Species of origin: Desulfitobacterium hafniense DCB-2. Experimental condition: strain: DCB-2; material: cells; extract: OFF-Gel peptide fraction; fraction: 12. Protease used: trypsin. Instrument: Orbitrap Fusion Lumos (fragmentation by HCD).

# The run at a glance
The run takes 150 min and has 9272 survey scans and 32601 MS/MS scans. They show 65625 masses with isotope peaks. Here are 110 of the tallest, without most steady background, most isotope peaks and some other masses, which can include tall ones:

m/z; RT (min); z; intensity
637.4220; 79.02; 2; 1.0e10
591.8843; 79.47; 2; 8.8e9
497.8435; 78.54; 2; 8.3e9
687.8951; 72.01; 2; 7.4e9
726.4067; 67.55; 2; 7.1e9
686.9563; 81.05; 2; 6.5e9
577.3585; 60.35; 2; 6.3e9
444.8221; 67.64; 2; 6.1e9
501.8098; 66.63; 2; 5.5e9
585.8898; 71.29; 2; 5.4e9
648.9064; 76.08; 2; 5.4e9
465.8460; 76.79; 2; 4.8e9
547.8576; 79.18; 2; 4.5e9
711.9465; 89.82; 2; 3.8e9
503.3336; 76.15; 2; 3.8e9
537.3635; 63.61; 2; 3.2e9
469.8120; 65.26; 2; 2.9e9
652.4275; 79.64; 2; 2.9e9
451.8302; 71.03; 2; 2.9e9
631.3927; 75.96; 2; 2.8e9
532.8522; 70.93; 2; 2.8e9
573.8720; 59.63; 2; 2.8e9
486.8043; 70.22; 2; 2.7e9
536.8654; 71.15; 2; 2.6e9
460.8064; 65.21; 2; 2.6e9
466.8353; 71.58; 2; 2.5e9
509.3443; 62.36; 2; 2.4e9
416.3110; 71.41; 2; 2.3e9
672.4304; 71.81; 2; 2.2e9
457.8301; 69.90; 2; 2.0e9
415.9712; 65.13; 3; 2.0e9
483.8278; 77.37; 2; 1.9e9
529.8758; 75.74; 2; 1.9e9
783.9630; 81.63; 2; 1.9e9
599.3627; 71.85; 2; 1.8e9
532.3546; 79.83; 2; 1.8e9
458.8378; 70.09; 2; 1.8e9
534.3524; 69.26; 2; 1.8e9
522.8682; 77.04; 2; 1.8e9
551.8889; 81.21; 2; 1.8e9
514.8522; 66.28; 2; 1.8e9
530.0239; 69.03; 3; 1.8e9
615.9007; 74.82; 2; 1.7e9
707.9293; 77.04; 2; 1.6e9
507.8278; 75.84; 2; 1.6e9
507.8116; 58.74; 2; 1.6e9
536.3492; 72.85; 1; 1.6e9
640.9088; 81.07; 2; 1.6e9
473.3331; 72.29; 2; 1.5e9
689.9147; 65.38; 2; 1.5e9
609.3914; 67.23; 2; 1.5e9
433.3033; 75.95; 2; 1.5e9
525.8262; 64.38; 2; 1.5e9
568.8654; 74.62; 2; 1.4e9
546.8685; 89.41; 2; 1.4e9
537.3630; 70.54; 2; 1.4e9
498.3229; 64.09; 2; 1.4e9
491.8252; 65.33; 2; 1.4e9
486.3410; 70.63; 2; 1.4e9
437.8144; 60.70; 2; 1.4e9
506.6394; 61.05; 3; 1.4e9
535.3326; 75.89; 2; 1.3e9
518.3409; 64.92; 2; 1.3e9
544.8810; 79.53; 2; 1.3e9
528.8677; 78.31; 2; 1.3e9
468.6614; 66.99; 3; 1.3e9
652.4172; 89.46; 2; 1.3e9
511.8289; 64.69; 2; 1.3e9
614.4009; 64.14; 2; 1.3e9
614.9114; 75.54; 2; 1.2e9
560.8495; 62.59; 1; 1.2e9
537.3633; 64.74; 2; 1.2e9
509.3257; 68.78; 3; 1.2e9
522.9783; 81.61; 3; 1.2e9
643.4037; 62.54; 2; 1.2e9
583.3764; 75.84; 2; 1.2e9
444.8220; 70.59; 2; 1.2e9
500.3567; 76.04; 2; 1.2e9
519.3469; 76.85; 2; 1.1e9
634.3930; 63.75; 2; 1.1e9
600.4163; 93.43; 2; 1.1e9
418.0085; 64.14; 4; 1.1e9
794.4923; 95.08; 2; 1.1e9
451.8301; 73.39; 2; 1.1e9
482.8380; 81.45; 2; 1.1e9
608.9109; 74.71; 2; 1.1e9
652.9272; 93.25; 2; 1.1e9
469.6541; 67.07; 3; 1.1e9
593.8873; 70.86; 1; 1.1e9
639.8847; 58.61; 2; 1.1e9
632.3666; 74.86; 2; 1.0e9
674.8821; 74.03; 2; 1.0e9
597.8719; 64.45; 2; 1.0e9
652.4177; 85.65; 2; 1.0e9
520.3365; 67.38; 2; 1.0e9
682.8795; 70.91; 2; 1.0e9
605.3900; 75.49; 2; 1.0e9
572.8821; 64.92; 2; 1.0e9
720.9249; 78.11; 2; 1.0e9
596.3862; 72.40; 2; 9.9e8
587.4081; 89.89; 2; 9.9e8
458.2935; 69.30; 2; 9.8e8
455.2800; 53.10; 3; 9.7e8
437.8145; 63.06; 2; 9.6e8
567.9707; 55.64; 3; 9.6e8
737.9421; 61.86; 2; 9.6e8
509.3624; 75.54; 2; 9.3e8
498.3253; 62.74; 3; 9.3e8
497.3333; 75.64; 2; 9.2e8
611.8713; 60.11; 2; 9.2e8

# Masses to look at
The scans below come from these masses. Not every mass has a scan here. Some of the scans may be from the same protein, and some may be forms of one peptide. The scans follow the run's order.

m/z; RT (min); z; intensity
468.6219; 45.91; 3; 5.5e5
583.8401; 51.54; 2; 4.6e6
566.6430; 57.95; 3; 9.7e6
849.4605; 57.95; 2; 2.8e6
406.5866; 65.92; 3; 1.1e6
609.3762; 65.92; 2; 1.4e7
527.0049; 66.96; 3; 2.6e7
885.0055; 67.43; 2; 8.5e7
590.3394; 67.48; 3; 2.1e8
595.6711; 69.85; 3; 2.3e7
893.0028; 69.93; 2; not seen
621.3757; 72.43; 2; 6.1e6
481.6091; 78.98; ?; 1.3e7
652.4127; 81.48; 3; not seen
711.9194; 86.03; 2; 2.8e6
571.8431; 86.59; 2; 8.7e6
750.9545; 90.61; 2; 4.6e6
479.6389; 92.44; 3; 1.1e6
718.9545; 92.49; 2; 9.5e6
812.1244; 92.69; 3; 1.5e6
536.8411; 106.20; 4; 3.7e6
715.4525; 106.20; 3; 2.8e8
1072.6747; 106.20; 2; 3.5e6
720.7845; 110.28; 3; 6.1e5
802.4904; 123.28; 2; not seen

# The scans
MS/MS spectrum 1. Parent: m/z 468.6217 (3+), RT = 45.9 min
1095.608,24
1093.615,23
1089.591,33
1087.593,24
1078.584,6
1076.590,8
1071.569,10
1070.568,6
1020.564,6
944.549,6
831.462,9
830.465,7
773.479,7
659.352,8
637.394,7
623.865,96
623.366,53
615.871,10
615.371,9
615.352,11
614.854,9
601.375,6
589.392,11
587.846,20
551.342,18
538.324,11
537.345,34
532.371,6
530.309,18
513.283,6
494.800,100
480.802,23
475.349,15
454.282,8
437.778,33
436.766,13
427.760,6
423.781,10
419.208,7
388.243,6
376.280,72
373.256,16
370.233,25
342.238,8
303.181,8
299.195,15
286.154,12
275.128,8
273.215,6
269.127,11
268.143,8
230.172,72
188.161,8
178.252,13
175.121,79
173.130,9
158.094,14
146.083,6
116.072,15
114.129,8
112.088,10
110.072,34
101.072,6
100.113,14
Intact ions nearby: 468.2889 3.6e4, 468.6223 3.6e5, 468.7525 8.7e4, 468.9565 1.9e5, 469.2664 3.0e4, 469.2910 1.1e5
Identified fragments: y1 (175.12) | y2 (303.18) | y4 (530.31) | y5 (659.35) | b2 (388.24) | b3 2+ (373.26) | b4 2+ (437.78) | b5 2+ (494.80) | b6 2+ (551.34) | b7 2+ (615.37) | y1-NH3 (158.09) | y2-NH3 (286.15) | y4-NH3 (513.28) | b2-H2O (370.23) | imm. Q (101.07) | imm. R-NH3 (112.09) | intact tag (230.17) | b7 2+ M+1 (615.87)
ID: [+229.1629]-GTK[+229.1629]ENIQR (secure, 99%)
Source protein: Acetyl-coenzyme A carboxylase carboxyl transferase subunit alpha (accA, B8FTK8)

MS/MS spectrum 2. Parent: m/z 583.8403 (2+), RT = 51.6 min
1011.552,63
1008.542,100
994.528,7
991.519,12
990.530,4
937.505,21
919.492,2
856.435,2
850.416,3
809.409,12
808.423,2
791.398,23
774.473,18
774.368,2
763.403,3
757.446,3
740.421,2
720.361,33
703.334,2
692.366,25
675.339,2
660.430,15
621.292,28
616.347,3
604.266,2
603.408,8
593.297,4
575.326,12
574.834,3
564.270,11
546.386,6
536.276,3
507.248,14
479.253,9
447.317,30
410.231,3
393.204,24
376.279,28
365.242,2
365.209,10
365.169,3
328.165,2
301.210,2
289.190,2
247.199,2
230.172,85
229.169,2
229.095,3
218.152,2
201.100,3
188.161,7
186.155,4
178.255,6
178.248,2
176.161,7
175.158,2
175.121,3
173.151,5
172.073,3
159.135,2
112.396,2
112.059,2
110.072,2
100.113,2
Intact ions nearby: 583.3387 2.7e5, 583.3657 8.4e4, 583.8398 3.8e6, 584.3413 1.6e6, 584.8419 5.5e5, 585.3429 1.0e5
Identified fragments: y1 (376.28) | y2 (447.32) | y3 (546.39) | y4 (603.41) | y5 (660.43) | y6 (774.47) | b1 (393.20) | b2 (507.25) | b3 (564.27) | b4 (621.29) | b5 (720.36) | b6 (791.40) | y6-NH3 (757.45) | b4-NH3 (604.27) | b5-NH3 (703.33) | b6-NH3 (774.37) | a1 (365.21) | a2 (479.25) | a3 (536.28) | a4 (593.30) | a5 (692.37) | a6 (763.40) | prec-H2O 2+ (574.83) | prec-NH3 2+ (575.33) | int(NGG) (229.10) | int(NGGV) (328.17) | intact tag (230.17)
ID: [+229.1629]-M[+31.9898]NGGVAK[+229.1629] (probable, 90%)
Source protein: Formate--tetrahydrofolate ligase 1 (fhs1, Q251P8)

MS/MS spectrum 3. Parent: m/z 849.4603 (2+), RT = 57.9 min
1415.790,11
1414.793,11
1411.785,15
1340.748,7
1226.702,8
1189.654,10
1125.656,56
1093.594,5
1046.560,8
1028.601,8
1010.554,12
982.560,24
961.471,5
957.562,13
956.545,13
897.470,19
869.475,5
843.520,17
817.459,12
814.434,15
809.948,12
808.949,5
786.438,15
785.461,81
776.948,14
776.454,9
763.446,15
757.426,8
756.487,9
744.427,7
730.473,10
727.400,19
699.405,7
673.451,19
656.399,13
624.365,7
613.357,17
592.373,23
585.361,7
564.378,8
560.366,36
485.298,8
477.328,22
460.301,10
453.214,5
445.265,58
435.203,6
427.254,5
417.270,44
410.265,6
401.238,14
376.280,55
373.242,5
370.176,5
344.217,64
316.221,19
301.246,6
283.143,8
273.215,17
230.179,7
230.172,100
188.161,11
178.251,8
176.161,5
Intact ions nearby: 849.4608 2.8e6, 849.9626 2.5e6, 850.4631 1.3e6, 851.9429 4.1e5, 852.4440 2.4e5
Identified fragments: y1 (376.28) | y2 (477.33) | y3 (624.37) | b1 (344.22) | b2 (445.27) | b4 (613.36) | b5 (727.40) | b6 (814.43) | b7 (961.47) | y2-NH3 (460.30) | y3-CH4SO (560.37) | y4-CH4SO (673.45) | y9-CH4SO (1189.65) | b2-H2O (427.25) | b7-CH4SO (897.47) | b8-CH4SO (1010.55) | a1 (316.22) | a2 (417.27) | a4 (585.36) | a5 (699.41) | a6 (786.44) | prec-CH4SO 2+ (817.46) | int(PAN) (283.14) | int(PANS) (370.18) | intact tag (230.17)
ID: [+229.1629]-NTPANSM[+15.9949]IM[+15.9949]TK[+229.1629] (secure, 99%)
Source protein: YbbR family protein (Dhaf_0833, B8FX10)

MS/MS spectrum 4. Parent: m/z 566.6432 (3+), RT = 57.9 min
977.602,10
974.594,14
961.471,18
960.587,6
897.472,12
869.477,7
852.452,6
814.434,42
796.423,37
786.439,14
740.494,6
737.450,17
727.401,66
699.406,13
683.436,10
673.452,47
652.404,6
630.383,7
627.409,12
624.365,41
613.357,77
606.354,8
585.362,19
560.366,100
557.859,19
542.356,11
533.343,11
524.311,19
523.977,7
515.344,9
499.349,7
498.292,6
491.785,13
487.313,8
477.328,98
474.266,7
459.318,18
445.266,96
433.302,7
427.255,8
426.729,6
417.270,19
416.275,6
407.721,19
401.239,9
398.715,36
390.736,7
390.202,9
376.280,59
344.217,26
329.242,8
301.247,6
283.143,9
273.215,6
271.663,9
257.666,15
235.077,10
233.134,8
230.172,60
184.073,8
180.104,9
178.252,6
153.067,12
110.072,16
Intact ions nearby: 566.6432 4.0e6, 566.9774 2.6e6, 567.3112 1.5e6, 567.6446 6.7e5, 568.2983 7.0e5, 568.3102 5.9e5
Same neutral mass as scan 3, in a different charge state and at about the same time. Recurring here: scan 3's b2, b4, b5, b6, b7, y1, y2 and y3.
Identified fragments: y1 (376.28) | y2 (477.33) | y3 (624.37) | y4 (737.45) | b1 (344.22) | b2 (445.27) | b4 (613.36) | b5 (727.40) | b6 (814.43) | b7 (961.47) | y2-H2O (459.32) | y3-CH4SO (560.37) | y3-H2O (606.35) | y4-CH4SO (673.45) | b2-H2O (427.26) | b3-H2O (524.31) | b6-H2O (796.42) | b7-CH4SO (897.47) | a2 (417.27) | a4 (585.36) | a5 (699.41) | a6 (786.44) | int(SM[+15.9949]) (235.08) | int(PAN) (283.14) | intact tag (230.17)
ID: [+229.1629]-NTPANSM[+15.9949]IM[+15.9949]TK[+229.1629] (secure, 99%)
Source protein: YbbR family protein (Dhaf_0833, B8FX10)

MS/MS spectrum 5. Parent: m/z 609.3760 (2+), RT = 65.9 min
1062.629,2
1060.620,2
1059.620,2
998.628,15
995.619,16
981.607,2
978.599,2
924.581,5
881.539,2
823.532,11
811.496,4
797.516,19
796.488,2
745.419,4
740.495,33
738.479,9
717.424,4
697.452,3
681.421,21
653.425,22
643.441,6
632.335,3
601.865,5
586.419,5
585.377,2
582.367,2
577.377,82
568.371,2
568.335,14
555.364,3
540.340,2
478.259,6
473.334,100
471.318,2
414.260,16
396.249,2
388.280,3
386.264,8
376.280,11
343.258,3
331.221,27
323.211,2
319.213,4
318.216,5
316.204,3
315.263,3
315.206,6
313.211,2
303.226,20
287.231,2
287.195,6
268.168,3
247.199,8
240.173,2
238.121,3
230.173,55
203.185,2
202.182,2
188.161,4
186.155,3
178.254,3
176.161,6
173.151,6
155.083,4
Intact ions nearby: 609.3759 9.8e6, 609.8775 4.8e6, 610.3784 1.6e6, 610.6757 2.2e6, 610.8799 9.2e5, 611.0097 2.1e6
Identified fragments: y1 (376.28) | y2 (473.33) | y3 (586.42) | y4 (643.44) | y5 (740.50) | b1 (331.22) | b2 (478.26) | b4 (632.34) | b5 (745.42) | y6-CH4SO (823.53) | b2-CH4SO (414.26) | b4-CH4SO (568.34) | b5-CH4SO (681.42) | a1 (303.23) | a5 (717.42) | prec-CH4SO 2+ (577.38) | int(PGL) (268.17) | intact tag (230.17)
ID: [+229.1629]-TM[+15.9949]PGLPK[+229.1629] (secure, 99%)
Source protein: Formate--tetrahydrofolate ligase 1 (fhs1, Q251P8) (or a close relative)

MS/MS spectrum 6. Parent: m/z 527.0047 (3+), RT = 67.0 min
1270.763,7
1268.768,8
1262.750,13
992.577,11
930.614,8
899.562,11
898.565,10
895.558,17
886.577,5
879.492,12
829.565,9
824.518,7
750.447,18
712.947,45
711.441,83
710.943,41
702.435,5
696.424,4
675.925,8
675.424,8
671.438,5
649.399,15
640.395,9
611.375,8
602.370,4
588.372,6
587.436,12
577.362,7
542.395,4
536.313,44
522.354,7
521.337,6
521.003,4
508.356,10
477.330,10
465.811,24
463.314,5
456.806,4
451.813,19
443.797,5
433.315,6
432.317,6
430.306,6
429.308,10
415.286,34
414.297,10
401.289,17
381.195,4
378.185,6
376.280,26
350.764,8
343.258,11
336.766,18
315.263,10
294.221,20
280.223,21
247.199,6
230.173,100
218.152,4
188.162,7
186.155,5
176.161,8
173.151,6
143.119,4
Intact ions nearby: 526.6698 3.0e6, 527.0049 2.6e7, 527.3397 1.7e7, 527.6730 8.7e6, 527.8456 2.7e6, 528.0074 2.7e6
Identified fragments: y1 (376.28) | y2 (536.31) | y3 (649.40) | y4 (750.45) | y5 (879.49) | y6 (992.58) | b1 (587.44) | b1 2+ (294.22) | b2 2+ (350.76) | b3 (829.57) | b3 2+ (415.29) | b4 (930.61) | b4 2+ (465.81) | b5 2+ (522.35) | b6 2+ (602.37) | b4-H2O 2+ (456.81) | prec-H2O 3+ (521.00) | intact tag (230.17) | prec-H2O 3+ M+1 (521.34)
ID: [+229.1629]-K[+229.1629]IETIC[+57.0215]K[+229.1629] (secure, 99%)
Source protein: Formate--tetrahydrofolate ligase 1 (fhs1, Q251P8)

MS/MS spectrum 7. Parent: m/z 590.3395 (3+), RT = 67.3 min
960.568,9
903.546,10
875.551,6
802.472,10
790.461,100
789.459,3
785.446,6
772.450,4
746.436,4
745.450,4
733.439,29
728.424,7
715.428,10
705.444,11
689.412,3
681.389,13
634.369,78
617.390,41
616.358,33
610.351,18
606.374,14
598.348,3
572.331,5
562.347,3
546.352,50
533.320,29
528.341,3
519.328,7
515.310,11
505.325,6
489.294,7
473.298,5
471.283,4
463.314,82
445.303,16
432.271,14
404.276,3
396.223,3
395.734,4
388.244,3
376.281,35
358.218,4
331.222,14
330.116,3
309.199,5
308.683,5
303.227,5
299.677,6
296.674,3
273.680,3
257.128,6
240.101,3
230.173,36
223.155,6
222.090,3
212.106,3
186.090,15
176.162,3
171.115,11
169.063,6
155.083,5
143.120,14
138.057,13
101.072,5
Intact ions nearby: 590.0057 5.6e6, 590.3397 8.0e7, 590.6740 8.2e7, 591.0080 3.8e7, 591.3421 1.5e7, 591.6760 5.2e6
Identified fragments: y1 (376.28) | y2 (463.31) | y3 (610.35) | y4 (681.39) | b1 (331.22) | b2 (432.27) | b3 (533.32) | b4 (634.37) | b5 (733.44) | b6 (790.46) | b7 (903.55) | b8 (960.57) | y2-H2O (445.30) | y2-H2O 2+ (223.16) | y3-CH4SO (546.35) | y3-H2O 2+ (296.67) | y4-CH4SO (617.39) | y5-CH4SO (745.45) | y5-H2O 2+ (396.22) | y6-CH4SO (802.47) | b3-H2O (515.31) | b4-H2O (616.36) | b5-H2O (715.43) | b6-H2O (772.45) | a1 (303.23) | a2 (404.28) | a3 (505.33) | a4 (606.37) | a5 (705.44) | a7 (875.55) | int(GL-CO) (143.12) | int(GL) (171.12) | int(GQ) (186.09) | int(GQA) (257.13) | imm. Q (101.07) | intact tag (230.17)
ID: [+229.1629]-TTTTVGLGQAM[+15.9949]SK[+229.1629] (secure, 99%)
Source protein: Formate--tetrahydrofolate ligase 1 (fhs1, Q251P8)

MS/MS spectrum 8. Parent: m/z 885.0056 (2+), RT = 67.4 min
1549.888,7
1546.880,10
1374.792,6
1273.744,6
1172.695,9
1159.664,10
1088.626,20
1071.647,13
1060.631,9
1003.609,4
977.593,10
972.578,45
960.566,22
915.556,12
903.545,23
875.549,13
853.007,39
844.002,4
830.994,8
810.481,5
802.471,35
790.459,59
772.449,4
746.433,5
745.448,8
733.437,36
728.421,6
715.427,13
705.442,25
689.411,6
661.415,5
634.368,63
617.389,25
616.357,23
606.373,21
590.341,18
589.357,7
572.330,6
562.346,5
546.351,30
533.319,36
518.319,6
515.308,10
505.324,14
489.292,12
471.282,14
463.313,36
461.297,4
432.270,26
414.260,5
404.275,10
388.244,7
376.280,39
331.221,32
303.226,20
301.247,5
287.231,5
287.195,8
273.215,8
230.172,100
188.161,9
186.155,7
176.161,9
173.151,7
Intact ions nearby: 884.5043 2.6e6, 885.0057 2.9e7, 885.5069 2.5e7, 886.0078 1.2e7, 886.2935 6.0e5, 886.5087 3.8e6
Same neutral mass as scan 7, in a different charge state and at about the same time. Shared peaks include scan 7's b3, b4, b5, b6, b7, b8, y1 and y2.
Identified fragments: y1 (376.28) | y2 (463.31) | b1 (331.22) | b2 (432.27) | b3 (533.32) | b4 (634.37) | b5 (733.44) | b6 (790.46) | b7 (903.55) | b8 (960.57) | b9 (1088.63) | b10 (1159.66) | y3-CH4SO (546.35) | y4-CH4SO (617.39) | y5-CH4SO (745.45) | y6-CH4SO (802.47) | y7-CH4SO (915.56) | y8-CH4SO (972.58) | y9-CH4SO (1071.65) | y10-CH4SO (1172.70) | y11-CH4SO (1273.74) | y12-CH4SO (1374.79) | b2-H2O (414.26) | b3-H2O (515.31) | b4-H2O (616.36) | b5-H2O (715.43) | b6-H2O (772.45) | a1 (303.23) | a2 (404.28) | a3 (505.32) | a4 (606.37) | a5 (705.44) | a7 (875.55) | a9 (1060.63) | prec-CH4SO 2+ (853.01) | intact tag (230.17)
ID: [+229.1629]-TTTTVGLGQAM[+15.9949]SK[+229.1629] (secure, 99%)
Source protein: Formate--tetrahydrofolate ligase 1 (fhs1, Q251P8)

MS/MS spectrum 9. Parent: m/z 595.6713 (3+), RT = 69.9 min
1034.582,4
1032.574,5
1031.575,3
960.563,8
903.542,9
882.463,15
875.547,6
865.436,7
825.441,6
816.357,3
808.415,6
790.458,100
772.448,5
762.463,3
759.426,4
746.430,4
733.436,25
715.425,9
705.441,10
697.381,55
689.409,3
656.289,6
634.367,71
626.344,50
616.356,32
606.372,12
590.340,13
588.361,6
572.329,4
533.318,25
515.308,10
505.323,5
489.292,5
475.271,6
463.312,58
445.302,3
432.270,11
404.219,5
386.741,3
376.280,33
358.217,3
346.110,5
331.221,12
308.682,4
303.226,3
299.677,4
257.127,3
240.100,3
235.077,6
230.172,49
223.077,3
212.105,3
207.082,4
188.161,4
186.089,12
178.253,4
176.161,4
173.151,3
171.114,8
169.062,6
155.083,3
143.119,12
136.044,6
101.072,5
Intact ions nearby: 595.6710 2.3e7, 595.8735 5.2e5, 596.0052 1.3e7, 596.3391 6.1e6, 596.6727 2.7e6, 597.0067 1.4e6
Compared with scan 7, this peptide measures about 16.00 Da heavier. The peaks in common include that scan's b3, b4, b5, b6, b7, b8, y1 and y2. Moved by the same mass: that scan's y3 to 626.34, y4 to 697.38.
Identified fragments: y1 (376.28) | y2 (463.31) | y3 (626.34) | y4 (697.38) | y5 (825.44) | y6 (882.46) | b1 (331.22) | b2 (432.27) | b3 (533.32) | b4 (634.37) | b5 (733.44) | b6 (790.46) | b7 (903.54) | b8 (960.56) | y2-H2O (445.30) | y5-NH3 (808.42) | y5-H2O 2+ (404.22) | y6-NH3 (865.44) | b3-H2O (515.31) | b4-H2O (616.36) | b5-H2O (715.43) | b6-H2O (772.45) | a1 (303.23) | a3 (505.32) | a4 (606.37) | a5 (705.44) | a6 (762.46) | a7 (875.55) | int(GL-CO) (143.12) | int(GL) (171.11) | int(GQ) (186.09) | int(AM[+31.9898]-CO) (207.08) | int(AM[+31.9898]) (235.08) | int(GQA) (257.13) | imm. Q (101.07) | intact tag (230.17)
ID: [+229.1629]-TTTTVGLGQAM[+31.9898]SK[+229.1629] (probable, 90%)
Source protein: Formate--tetrahydrofolate ligase 1 (fhs1, Q251P8)

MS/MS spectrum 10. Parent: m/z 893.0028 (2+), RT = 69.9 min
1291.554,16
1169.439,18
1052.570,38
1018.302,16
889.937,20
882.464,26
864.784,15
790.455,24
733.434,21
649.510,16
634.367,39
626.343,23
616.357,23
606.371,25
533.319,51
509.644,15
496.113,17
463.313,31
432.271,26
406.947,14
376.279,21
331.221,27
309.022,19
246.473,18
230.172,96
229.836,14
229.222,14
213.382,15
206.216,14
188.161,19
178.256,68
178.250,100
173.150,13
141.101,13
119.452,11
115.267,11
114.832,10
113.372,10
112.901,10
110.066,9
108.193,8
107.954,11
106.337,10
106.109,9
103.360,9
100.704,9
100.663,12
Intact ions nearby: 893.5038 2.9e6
Same neutral mass as scan 9, in a different charge state and at about the same time. Shared peaks include that scan's b3, b4, b5, b6, y1, y2, y3 and y6.
Identified fragments: y1 (376.28) | y2 (463.31) | y3 (626.34) | y6 (882.46) | y8 (1052.57) | b1 (331.22) | b2 (432.27) | b3 (533.32) | b4 (634.37) | b5 (733.43) | b6 (790.46) | b4-H2O (616.36) | a4 (606.37) | intact tag (230.17)
ID: [+229.1629]-TTTTVGLGQAM[+31.9898]SK[+229.1629] (probable, 90%)
Source protein: Formate--tetrahydrofolate ligase 1 (fhs1, Q251P8)

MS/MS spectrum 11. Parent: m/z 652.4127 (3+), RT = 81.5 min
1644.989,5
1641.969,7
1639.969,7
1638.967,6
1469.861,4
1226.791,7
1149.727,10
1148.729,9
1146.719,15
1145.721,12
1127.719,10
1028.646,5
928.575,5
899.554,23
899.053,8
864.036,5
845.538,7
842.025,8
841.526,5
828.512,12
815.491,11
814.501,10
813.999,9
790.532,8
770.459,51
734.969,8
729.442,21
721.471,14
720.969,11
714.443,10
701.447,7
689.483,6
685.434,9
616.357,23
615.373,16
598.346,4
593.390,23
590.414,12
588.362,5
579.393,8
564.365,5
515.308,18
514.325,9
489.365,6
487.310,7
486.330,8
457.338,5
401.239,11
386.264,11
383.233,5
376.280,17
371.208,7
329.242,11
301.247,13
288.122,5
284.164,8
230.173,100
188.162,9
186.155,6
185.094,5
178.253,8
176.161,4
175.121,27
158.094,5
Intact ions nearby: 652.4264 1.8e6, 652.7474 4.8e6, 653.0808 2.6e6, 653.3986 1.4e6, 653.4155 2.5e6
Identified fragments: y1 (175.12) | y7 (770.46) | y8 (1127.72) | y8 2+ (564.37) | y9 (1226.79) | y11 2+ (720.97) | y13 2+ (814.00) | b1 (329.24) | b2 (386.26) | b3 (515.31) | b4 (616.36) | b5 (729.44) | b6 (828.51) | b7 2+ (593.39) | b9 2+ (685.43) | b10 2+ (734.97) | b12 2+ (841.53) | y1-NH3 (158.09) | y3-NH3 (371.21) | b4-H2O (598.35) | a1 (301.25) | a3 (487.31) | a4 (588.36) | a5 (701.45) | int(PSV) (284.16) | int(GET) (288.12) | int(PSVV) (383.23) | intact tag (230.17) | y11 2+ M+1 (721.47) | y13 2+ M+1 (814.50) | b12 2+ M+1 (842.03)
ID: [+229.1629]-VGETIVK[+229.1629]PSVVNVR (secure, 99%)
Source protein: YbbR family protein (Dhaf_0833, B8FX10)

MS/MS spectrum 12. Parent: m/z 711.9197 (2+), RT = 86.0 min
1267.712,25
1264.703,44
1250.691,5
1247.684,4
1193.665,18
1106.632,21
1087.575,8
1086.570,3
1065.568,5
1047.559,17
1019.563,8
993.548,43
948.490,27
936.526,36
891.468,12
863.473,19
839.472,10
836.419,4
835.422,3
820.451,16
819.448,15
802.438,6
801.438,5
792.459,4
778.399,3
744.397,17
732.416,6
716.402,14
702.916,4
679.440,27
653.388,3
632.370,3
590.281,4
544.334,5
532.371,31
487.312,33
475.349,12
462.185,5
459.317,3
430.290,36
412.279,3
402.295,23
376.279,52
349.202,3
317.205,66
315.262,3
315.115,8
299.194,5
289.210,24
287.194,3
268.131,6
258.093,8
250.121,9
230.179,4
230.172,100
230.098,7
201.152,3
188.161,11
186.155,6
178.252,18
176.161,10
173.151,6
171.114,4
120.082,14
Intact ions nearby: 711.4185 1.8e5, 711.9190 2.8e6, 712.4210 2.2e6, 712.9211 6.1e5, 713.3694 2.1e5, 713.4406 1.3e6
Identified fragments: y1 (376.28) | y2 (475.35) | y3 (532.37) | y4 (679.44) | y5 (839.47) | y6 (936.53) | y7 (993.55) | y8 (1106.63) | b1 (317.21) | b2 (430.29) | b3 (487.31) | b5 (744.40) | b6 (891.47) | b7 (948.49) | b8 (1047.56) | b2-H2O (412.28) | a1 (289.21) | a2 (402.30) | a3 (459.32) | a5 (716.40) | a6 (863.47) | a8 (1019.56) | prec-H2O 2+ (702.92) | int(LG) (171.11) | int(PC[+57.0215]-CO) (230.10) | int(PC[+57.0215]) (258.09) | int(GPC[+57.0215]) (315.12) | int(GPC[+57.0215]F) (462.19) | imm. F (120.08) | intact tag (230.17)
ID: [+229.1629]-SLGPC[+57.0215]FGVK[+229.1629] (secure, 99%)
Source protein: Formate--tetrahydrofolate ligase 1 (fhs1, Q251P8)

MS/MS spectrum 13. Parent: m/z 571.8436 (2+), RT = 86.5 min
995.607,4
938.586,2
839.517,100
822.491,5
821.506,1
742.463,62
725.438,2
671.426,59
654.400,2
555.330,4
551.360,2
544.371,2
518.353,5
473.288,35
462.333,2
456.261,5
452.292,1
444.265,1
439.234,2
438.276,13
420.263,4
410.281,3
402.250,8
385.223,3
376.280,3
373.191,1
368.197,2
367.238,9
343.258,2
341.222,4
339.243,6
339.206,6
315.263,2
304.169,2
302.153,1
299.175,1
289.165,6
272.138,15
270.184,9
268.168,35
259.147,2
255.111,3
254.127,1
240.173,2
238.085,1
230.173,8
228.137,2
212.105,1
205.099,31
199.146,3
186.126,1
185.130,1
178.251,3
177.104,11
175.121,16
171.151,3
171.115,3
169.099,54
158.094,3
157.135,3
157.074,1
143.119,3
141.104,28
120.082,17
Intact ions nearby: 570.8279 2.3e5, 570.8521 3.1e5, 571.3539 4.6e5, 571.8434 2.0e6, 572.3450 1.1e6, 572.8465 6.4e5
Identified fragments: y1 (175.12) | y2 (289.17) | y3 (402.25) | y4 (473.29) | y6 (671.43) | y7 (742.46) | y8 (839.52) | y8 2+ (420.26) | y9 (938.59) | y10 (995.61) | b2 (205.10) | b3 (304.17) | y1-NH3 (158.09) | y2-NH3 (272.14) | y3-NH3 (385.22) | y4-NH3 (456.26) | y5-NH3 (555.33) | y6-NH3 (654.40) | y7-NH3 (725.44) | y8-NH3 (822.49) | a2 (177.10) | int(PA-CO) (141.10) | int(AV-CO) (143.12) | int(AI-CO) (157.14) | int(PA) (169.10) | int(AV) (171.12) | int(VV-CO) (171.15) | int(AI) (185.13) | int(VV) (199.15) | int(IN) (228.14) | int(VPA) (268.17) | int(AVV) (270.18) | int(AIN) (299.18) | int(AVVA) (341.22) | int(VPAV) (367.24) | int(PAVVA) (438.28) | int(PAVVAI) (551.36) | imm. F (120.08)
ID: FGVPAVVAINR (secure, 99%)
Source protein: Formate--tetrahydrofolate ligase 1 (fhs1, Q251P8)

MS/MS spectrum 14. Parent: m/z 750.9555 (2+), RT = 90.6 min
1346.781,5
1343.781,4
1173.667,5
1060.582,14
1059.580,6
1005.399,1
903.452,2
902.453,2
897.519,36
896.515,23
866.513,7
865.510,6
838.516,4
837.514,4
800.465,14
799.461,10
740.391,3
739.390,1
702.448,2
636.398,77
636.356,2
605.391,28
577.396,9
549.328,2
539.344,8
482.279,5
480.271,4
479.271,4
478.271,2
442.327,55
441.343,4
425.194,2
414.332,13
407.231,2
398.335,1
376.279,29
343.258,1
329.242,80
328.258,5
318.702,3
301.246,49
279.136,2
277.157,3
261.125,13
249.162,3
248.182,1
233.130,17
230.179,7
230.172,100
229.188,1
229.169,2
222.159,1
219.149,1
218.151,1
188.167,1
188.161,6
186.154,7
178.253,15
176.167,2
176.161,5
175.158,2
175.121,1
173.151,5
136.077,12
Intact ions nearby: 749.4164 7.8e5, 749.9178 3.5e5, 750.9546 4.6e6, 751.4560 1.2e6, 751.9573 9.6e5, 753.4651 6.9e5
Identified fragments: y1 (376.28) | y2 (539.34) | y3 (636.40) | y4 (799.46) | y5 (896.52) | y6 (1059.58) | b1 (329.24) | b2 (442.33) | b3 (605.39) | b4 (702.45) | b5 (865.51) | a1 (301.25) | a2 (414.33) | a3 (577.40) | a5 (837.51) | int(YP-CO) (233.13) | int(IY-CO) (249.16) | int(YP) (261.13) | int(IY) (277.16) | imm. Y (136.08) | intact tag (230.17) | a5 M+1 (838.52)
ID: [+229.1629]-VIYPYPYK[+229.1629] (secure, 99%)
Source protein: Lytic transglycosylase catalytic (Dhaf_2473, B8FU87)

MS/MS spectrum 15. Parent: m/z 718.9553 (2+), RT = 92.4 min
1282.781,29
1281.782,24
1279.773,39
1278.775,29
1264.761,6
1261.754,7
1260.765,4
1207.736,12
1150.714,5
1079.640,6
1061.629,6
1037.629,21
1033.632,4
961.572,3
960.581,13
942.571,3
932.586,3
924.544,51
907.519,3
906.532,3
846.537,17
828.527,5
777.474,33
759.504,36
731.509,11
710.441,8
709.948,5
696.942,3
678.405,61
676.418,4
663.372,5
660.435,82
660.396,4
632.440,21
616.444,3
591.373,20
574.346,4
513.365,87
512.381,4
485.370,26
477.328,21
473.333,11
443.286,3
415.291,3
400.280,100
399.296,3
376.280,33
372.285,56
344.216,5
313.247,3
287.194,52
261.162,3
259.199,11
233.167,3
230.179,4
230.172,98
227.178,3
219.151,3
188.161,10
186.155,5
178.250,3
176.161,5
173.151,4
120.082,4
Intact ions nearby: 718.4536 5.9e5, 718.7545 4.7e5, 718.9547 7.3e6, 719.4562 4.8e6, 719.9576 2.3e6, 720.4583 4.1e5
Identified fragments: y1 (376.28) | b1 (344.22) | b2 (443.29) | b8 (1061.63) | a2 (415.29) | prec-H2O 2+ (709.95) | prec-NH3 2+ (710.44) | imm. F (120.08) | intact tag (230.17)
ID: [+229.1629]-NVLFSGTIK[+229.1629] (outside chance, 35%) or [+229.1629]-NVLFSGITK[+229.1629] (outside chance, 10%)
The peaks leave doubt about the order of one residue pair.
Source protein: ABC transporter related (Dhaf_2245, B8FSR5), if the peptide is right

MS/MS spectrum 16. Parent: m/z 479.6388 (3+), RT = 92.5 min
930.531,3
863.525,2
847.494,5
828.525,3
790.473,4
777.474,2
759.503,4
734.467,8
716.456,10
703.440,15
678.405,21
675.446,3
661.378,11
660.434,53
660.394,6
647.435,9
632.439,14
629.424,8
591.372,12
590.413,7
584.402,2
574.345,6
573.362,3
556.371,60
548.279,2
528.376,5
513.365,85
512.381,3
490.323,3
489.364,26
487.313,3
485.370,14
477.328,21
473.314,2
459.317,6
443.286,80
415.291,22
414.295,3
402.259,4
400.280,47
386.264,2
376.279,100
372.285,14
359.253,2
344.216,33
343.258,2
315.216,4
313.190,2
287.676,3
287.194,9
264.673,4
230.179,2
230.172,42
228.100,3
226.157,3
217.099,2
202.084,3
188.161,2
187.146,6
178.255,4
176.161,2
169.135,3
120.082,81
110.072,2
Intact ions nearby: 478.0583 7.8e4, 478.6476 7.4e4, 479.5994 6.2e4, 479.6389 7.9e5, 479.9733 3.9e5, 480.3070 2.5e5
Identified fragments: y1 (376.28) | y2 (489.36) | y3 (590.41) | y4 (647.44) | y5 (734.47) | b1 (344.22) | b2 (443.29) | b3 (556.37) | b4 (703.44) | b5 (790.47) | b6 (847.49) | y1-NH3 (359.25) | y3-NH3 2+ (287.19) | y4-H2O (629.42) | y4-H2O 2+ (315.22) | y5-H2O (716.46) | y6-H2O (863.53) | b7-H2O (930.53) | a2 (415.29) | a3 (528.38) | a4 (675.45) | imm. F (120.08) | intact tag (230.17)
ID: [+229.1629]-NVLFSGTIK[+229.1629] (secure, 99%)
Source protein: ABC transporter related (Dhaf_2245, B8FSR5)

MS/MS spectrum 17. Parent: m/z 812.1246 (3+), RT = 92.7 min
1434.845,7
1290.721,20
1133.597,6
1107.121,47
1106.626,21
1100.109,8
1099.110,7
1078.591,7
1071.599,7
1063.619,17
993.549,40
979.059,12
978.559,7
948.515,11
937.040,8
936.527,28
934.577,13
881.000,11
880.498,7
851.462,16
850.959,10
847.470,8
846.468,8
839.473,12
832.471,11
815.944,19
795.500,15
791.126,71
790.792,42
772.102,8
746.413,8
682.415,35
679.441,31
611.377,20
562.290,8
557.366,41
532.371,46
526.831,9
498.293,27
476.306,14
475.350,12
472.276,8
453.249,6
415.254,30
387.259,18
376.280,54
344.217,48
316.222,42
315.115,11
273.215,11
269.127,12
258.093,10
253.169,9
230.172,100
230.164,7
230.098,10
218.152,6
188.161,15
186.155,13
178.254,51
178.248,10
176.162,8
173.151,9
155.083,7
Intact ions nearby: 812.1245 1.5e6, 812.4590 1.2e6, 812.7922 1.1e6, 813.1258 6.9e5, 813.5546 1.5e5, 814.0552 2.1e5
Against scan 12, the neutral mass is about 1011.53 Da heavier. Recurring here: that scan's y1, y2, y3, y4, y5, y6, y7 and y8.
Identified fragments: y1 (376.28) | y2 (475.35) | y3 (532.37) | y4 (679.44) | y5 (839.47) | y6 (936.53) | y7 (993.55) | y8 (1106.63) | y10 (1290.72) | y14 2+ (880.50) | y15 2+ (937.04) | b1 (344.22) | b2 (415.25) | b3 (562.29) | b5 (746.41) | b3-CH4SO (498.29) | b4-CH4SO (611.38) | b5-CH4SO (682.42) | b6-CH4SO (795.50) | b12-CH4SO (1434.85) | a1 (316.22) | a2 (387.26) | prec-CH4SO 3+ (790.79) | int(GPC[+57.0215]) (315.12) | intact tag (230.17) | prec-CH4SO 3+ M+1 (791.13) | y14 2+ M+1 (881.00)
ID: [+229.1629]-NAM[+15.9949]IALREPSLGPC[+57.0215]FGVK[+229.1629] (secure, 99%)
Source protein: Formate--tetrahydrofolate ligase 1 (fhs1, Q251P8)

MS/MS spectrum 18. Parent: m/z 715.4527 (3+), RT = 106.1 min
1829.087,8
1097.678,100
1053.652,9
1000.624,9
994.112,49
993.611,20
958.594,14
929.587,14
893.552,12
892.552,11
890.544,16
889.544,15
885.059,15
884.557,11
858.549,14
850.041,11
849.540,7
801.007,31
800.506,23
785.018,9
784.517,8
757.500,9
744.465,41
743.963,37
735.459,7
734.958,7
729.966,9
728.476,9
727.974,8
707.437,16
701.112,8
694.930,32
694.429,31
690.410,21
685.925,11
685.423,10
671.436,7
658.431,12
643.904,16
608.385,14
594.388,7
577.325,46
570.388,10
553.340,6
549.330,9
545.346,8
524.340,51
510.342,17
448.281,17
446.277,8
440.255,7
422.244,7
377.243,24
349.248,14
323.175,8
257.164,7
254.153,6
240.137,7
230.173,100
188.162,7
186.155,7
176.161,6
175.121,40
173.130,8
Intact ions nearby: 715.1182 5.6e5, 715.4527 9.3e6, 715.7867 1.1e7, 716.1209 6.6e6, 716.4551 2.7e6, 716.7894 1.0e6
Identified fragments: y1 (175.12) | y4 (446.28) | y5 (545.35) | y6 (658.43) | y7 (757.50) | y8 (858.55) | y9 (929.59) | y10 (1000.62) | y11 (1097.68) | y12 2+ (727.97) | y13 2+ (784.52) | y15 2+ (884.56) | b1 (377.24) | b2 (448.28) | b3 (577.33) | b4 (690.41) | b5 2+ (524.34) | b7 2+ (608.39) | b8 2+ (643.90) | b9 2+ (694.43) | b10 2+ (743.96) | b11 2+ (800.51) | b12 2+ (850.04) | y2-NH3 (257.16) | b9-H2O 2+ (685.42) | b10-H2O 2+ (734.96) | a1 (349.25) | a3 (549.33) | int(PAA) (240.14) | int(PAATV) (440.26) | int(PAATVI) (553.34) | int(AELK[+229.1629]) (671.44) | intact tag (230.17) | b9-H2O 2+ M+1 (685.93) | b9 2+ M+1 (694.93) | y12 2+ M+1 (728.48) | b10-H2O 2+ M+1 (735.46) | b10 2+ M+1 (744.47) | y13 2+ M+1 (785.02) | b11 2+ M+1 (801.01) | y15 2+ M+1 (885.06)
ID: [+229.1629]-FAELK[+229.1629]PAATVIVATVR (secure, 99%)
Source protein: Formate--tetrahydrofolate ligase 1 (fhs1, Q251P8)

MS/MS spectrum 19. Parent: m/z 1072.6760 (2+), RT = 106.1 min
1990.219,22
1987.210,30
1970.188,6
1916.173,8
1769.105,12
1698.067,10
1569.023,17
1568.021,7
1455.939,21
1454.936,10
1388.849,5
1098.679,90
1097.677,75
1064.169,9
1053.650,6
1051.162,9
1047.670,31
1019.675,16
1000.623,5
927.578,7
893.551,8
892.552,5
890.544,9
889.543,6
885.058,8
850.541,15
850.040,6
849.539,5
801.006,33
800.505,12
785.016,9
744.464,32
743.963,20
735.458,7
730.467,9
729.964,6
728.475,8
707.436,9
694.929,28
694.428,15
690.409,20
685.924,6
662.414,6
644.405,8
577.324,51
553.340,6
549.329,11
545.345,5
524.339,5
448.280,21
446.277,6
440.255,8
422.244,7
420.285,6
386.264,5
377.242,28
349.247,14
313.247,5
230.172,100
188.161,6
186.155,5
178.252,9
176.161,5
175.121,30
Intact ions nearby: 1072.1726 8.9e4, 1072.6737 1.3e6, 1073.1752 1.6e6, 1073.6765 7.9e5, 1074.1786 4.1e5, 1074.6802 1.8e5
The same neutral mass as scan 18, at another charge and at about the same time. The peaks in common include that scan's b10 2+, b11 2+, b12 2+, y1, y4, y5, y10 and y11.
Identified fragments: y1 (175.12) | y4 (446.28) | y5 (545.35) | y10 (1000.62) | y11 (1097.68) | y12 (1454.94) | y13 (1568.02) | b1 (377.24) | b2 (448.28) | b3 (577.32) | b4 (690.41) | b5 (1047.67) | b9 2+ (694.43) | b10 2+ (743.96) | b11 2+ (800.51) | b12 2+ (850.04) | a1 (349.25) | a2 (420.29) | a3 (549.33) | a4 (662.41) | a5 (1019.68) | prec-NH3 2+ (1064.17) | int(PAATV) (440.26) | int(PAATVI) (553.34) | intact tag (230.17) | b10 2+ M+1 (744.46) | y11 M+1 (1098.68)
ID: [+229.1629]-FAELK[+229.1629]PAATVIVATVR (secure, 99%)
Source protein: Formate--tetrahydrofolate ligase 1 (fhs1, Q251P8)

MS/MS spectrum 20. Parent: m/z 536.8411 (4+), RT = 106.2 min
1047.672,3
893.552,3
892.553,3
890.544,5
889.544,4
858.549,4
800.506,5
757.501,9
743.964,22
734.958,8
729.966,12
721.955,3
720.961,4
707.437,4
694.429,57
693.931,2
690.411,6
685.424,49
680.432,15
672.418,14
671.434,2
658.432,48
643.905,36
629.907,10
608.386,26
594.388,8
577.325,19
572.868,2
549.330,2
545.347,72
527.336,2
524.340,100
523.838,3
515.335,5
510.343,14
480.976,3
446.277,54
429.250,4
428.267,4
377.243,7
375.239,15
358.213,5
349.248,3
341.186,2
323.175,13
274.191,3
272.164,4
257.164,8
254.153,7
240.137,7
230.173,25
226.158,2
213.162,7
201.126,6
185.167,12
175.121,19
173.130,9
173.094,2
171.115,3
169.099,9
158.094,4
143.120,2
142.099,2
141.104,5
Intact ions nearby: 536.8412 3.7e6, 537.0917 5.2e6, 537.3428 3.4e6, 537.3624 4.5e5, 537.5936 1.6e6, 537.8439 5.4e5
The same neutral mass as scan 18, in a different charge state and at about the same time. The peaks in common include that scan's b10 2+, b11 2+, y1, y4, y5, y6, y7 and y8.
Identified fragments: y1 (175.12) | y2 (274.19) | y3 (375.24) | y4 (446.28) | y5 (545.35) | y6 (658.43) | y7 (757.50) | y8 (858.55) | b1 (377.24) | b3 (577.33) | b4 (690.41) | b5 (1047.67) | b5 2+ (524.34) | b6 2+ (572.87) | b7 2+ (608.39) | b8 2+ (643.91) | b9 2+ (694.43) | b10 2+ (743.96) | b11 2+ (800.51) | y1-NH3 (158.09) | y2-NH3 (257.16) | y3-NH3 (358.21) | y4-H2O (428.27) | y4-NH3 (429.25) | y5-H2O (527.34) | b5-H2O 2+ (515.34) | b9-H2O 2+ (685.42) | b10-H2O 2+ (734.96) | a1 (349.25) | a3 (549.33) | int(PA-CO) (141.10) | int(VA-CO) (143.12) | int(PA) (169.10) | int(VA) (171.12) | int(AT) (173.09) | int(TV-CO) (173.13) | int(VI-CO) (185.17) | int(TV) (201.13) | int(VI) (213.16) | int(PAA) (240.14) | int(ATV-H2O) (254.15) | int(ATV) (272.16) | int(PAAT) (341.19) | int(AELK[+229.1629]) (671.43) | intact tag (230.17)
ID: [+229.1629]-FAELK[+229.1629]PAATVIVATVR (secure, 99%)
Source protein: Formate--tetrahydrofolate ligase 1 (fhs1, Q251P8)

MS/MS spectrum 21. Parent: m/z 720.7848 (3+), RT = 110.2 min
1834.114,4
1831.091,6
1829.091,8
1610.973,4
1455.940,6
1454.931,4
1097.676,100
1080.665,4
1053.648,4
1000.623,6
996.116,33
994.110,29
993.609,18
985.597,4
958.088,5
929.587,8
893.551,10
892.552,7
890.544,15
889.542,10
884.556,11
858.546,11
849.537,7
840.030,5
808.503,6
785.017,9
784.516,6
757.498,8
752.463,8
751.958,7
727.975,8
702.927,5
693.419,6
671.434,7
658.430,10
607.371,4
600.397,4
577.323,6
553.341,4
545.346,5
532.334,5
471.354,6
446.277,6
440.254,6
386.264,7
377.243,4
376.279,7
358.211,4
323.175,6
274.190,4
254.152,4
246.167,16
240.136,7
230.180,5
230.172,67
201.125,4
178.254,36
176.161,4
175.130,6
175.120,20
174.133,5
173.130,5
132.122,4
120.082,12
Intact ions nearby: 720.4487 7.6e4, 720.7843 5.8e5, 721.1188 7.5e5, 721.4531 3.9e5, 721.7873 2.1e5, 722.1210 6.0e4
Identified fragments: none made
ID: unidentified

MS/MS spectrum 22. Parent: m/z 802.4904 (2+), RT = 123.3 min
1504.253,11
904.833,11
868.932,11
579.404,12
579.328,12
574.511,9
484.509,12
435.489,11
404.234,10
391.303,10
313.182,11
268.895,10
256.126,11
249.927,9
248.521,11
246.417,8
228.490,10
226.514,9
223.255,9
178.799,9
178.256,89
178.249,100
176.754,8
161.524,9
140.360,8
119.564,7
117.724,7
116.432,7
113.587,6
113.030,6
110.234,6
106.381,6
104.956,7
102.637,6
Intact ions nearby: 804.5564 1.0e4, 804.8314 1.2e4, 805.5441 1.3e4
Identified fragments: none made
ID: not identified

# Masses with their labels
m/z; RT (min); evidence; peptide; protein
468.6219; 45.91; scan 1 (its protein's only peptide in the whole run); [+229.1629]-GTK[+229.1629]ENIQR; accA (rests on one peptide)
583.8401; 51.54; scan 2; [+229.1629]-M[+31.9898]NGGVAK[+229.1629]; fhs1
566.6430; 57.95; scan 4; [+229.1629]-NTPANSM[+15.9949]IM[+15.9949]TK[+229.1629]; YbbR family protein (B8FX10)
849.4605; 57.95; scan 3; [+229.1629]-NTPANSM[+15.9949]IM[+15.9949]TK[+229.1629]; YbbR family protein (B8FX10)
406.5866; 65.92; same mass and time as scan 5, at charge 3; [+229.1629]-TM[+15.9949]PGLPK[+229.1629]; fhs1 (or a close relative)
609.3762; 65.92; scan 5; [+229.1629]-TM[+15.9949]PGLPK[+229.1629]; fhs1 (or a close relative)
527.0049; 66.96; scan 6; [+229.1629]-K[+229.1629]IETIC[+57.0215]K[+229.1629]; fhs1
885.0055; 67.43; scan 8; [+229.1629]-TTTTVGLGQAM[+15.9949]SK[+229.1629]; fhs1
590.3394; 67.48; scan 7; [+229.1629]-TTTTVGLGQAM[+15.9949]SK[+229.1629]; fhs1
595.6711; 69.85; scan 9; [+229.1629]-TTTTVGLGQAM[+31.9898]SK[+229.1629]; fhs1
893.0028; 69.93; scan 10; [+229.1629]-TTTTVGLGQAM[+31.9898]SK[+229.1629]; fhs1
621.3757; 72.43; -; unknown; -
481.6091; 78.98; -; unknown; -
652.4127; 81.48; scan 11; [+229.1629]-VGETIVK[+229.1629]PSVVNVR; YbbR family protein (B8FX10)
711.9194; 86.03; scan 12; [+229.1629]-SLGPC[+57.0215]FGVK[+229.1629]; fhs1
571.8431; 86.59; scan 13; FGVPAVVAINR; fhs1
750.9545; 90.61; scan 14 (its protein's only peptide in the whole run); [+229.1629]-VIYPYPYK[+229.1629]; Lytic transglycosylase catalytic (B8FU87) (rests on one peptide)
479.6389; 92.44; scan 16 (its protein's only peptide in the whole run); [+229.1629]-NVLFSGTIK[+229.1629]; ABC transporter related (B8FSR5) (rests on one peptide)
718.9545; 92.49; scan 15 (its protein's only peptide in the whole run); [+229.1629]-NVLFSGTIK[+229.1629] (only a guess); ABC transporter related (B8FSR5), if the peptide is right (rests on one peptide)
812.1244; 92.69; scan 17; [+229.1629]-NAM[+15.9949]IALREPSLGPC[+57.0215]FGVK[+229.1629]; fhs1
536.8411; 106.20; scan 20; [+229.1629]-FAELK[+229.1629]PAATVIVATVR; fhs1
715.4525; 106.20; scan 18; [+229.1629]-FAELK[+229.1629]PAATVIVATVR; fhs1
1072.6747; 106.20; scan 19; [+229.1629]-FAELK[+229.1629]PAATVIVATVR; fhs1
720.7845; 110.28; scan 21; unknown; -
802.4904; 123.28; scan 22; unknown; -

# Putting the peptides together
- Scans 2, 5, 6, 7, 8, 9, 10, 12, 13, 17, 18, 19 and 20: 8 peptides of Formate--tetrahydrofolate ligase 1 (fhs1, Q251P8). These scans cover residues 72-84, 88-105, 317-332, 336-342, 370-380, 447-453 and 531-537 of its 556 residues. 1 of the peptides could also come from a close relative.
- Scans 3, 4 and 11: 2 peptides of YbbR family protein (Dhaf_0833, B8FX10). These scans cover residues 49-59 and 143-156 of its 437 residues.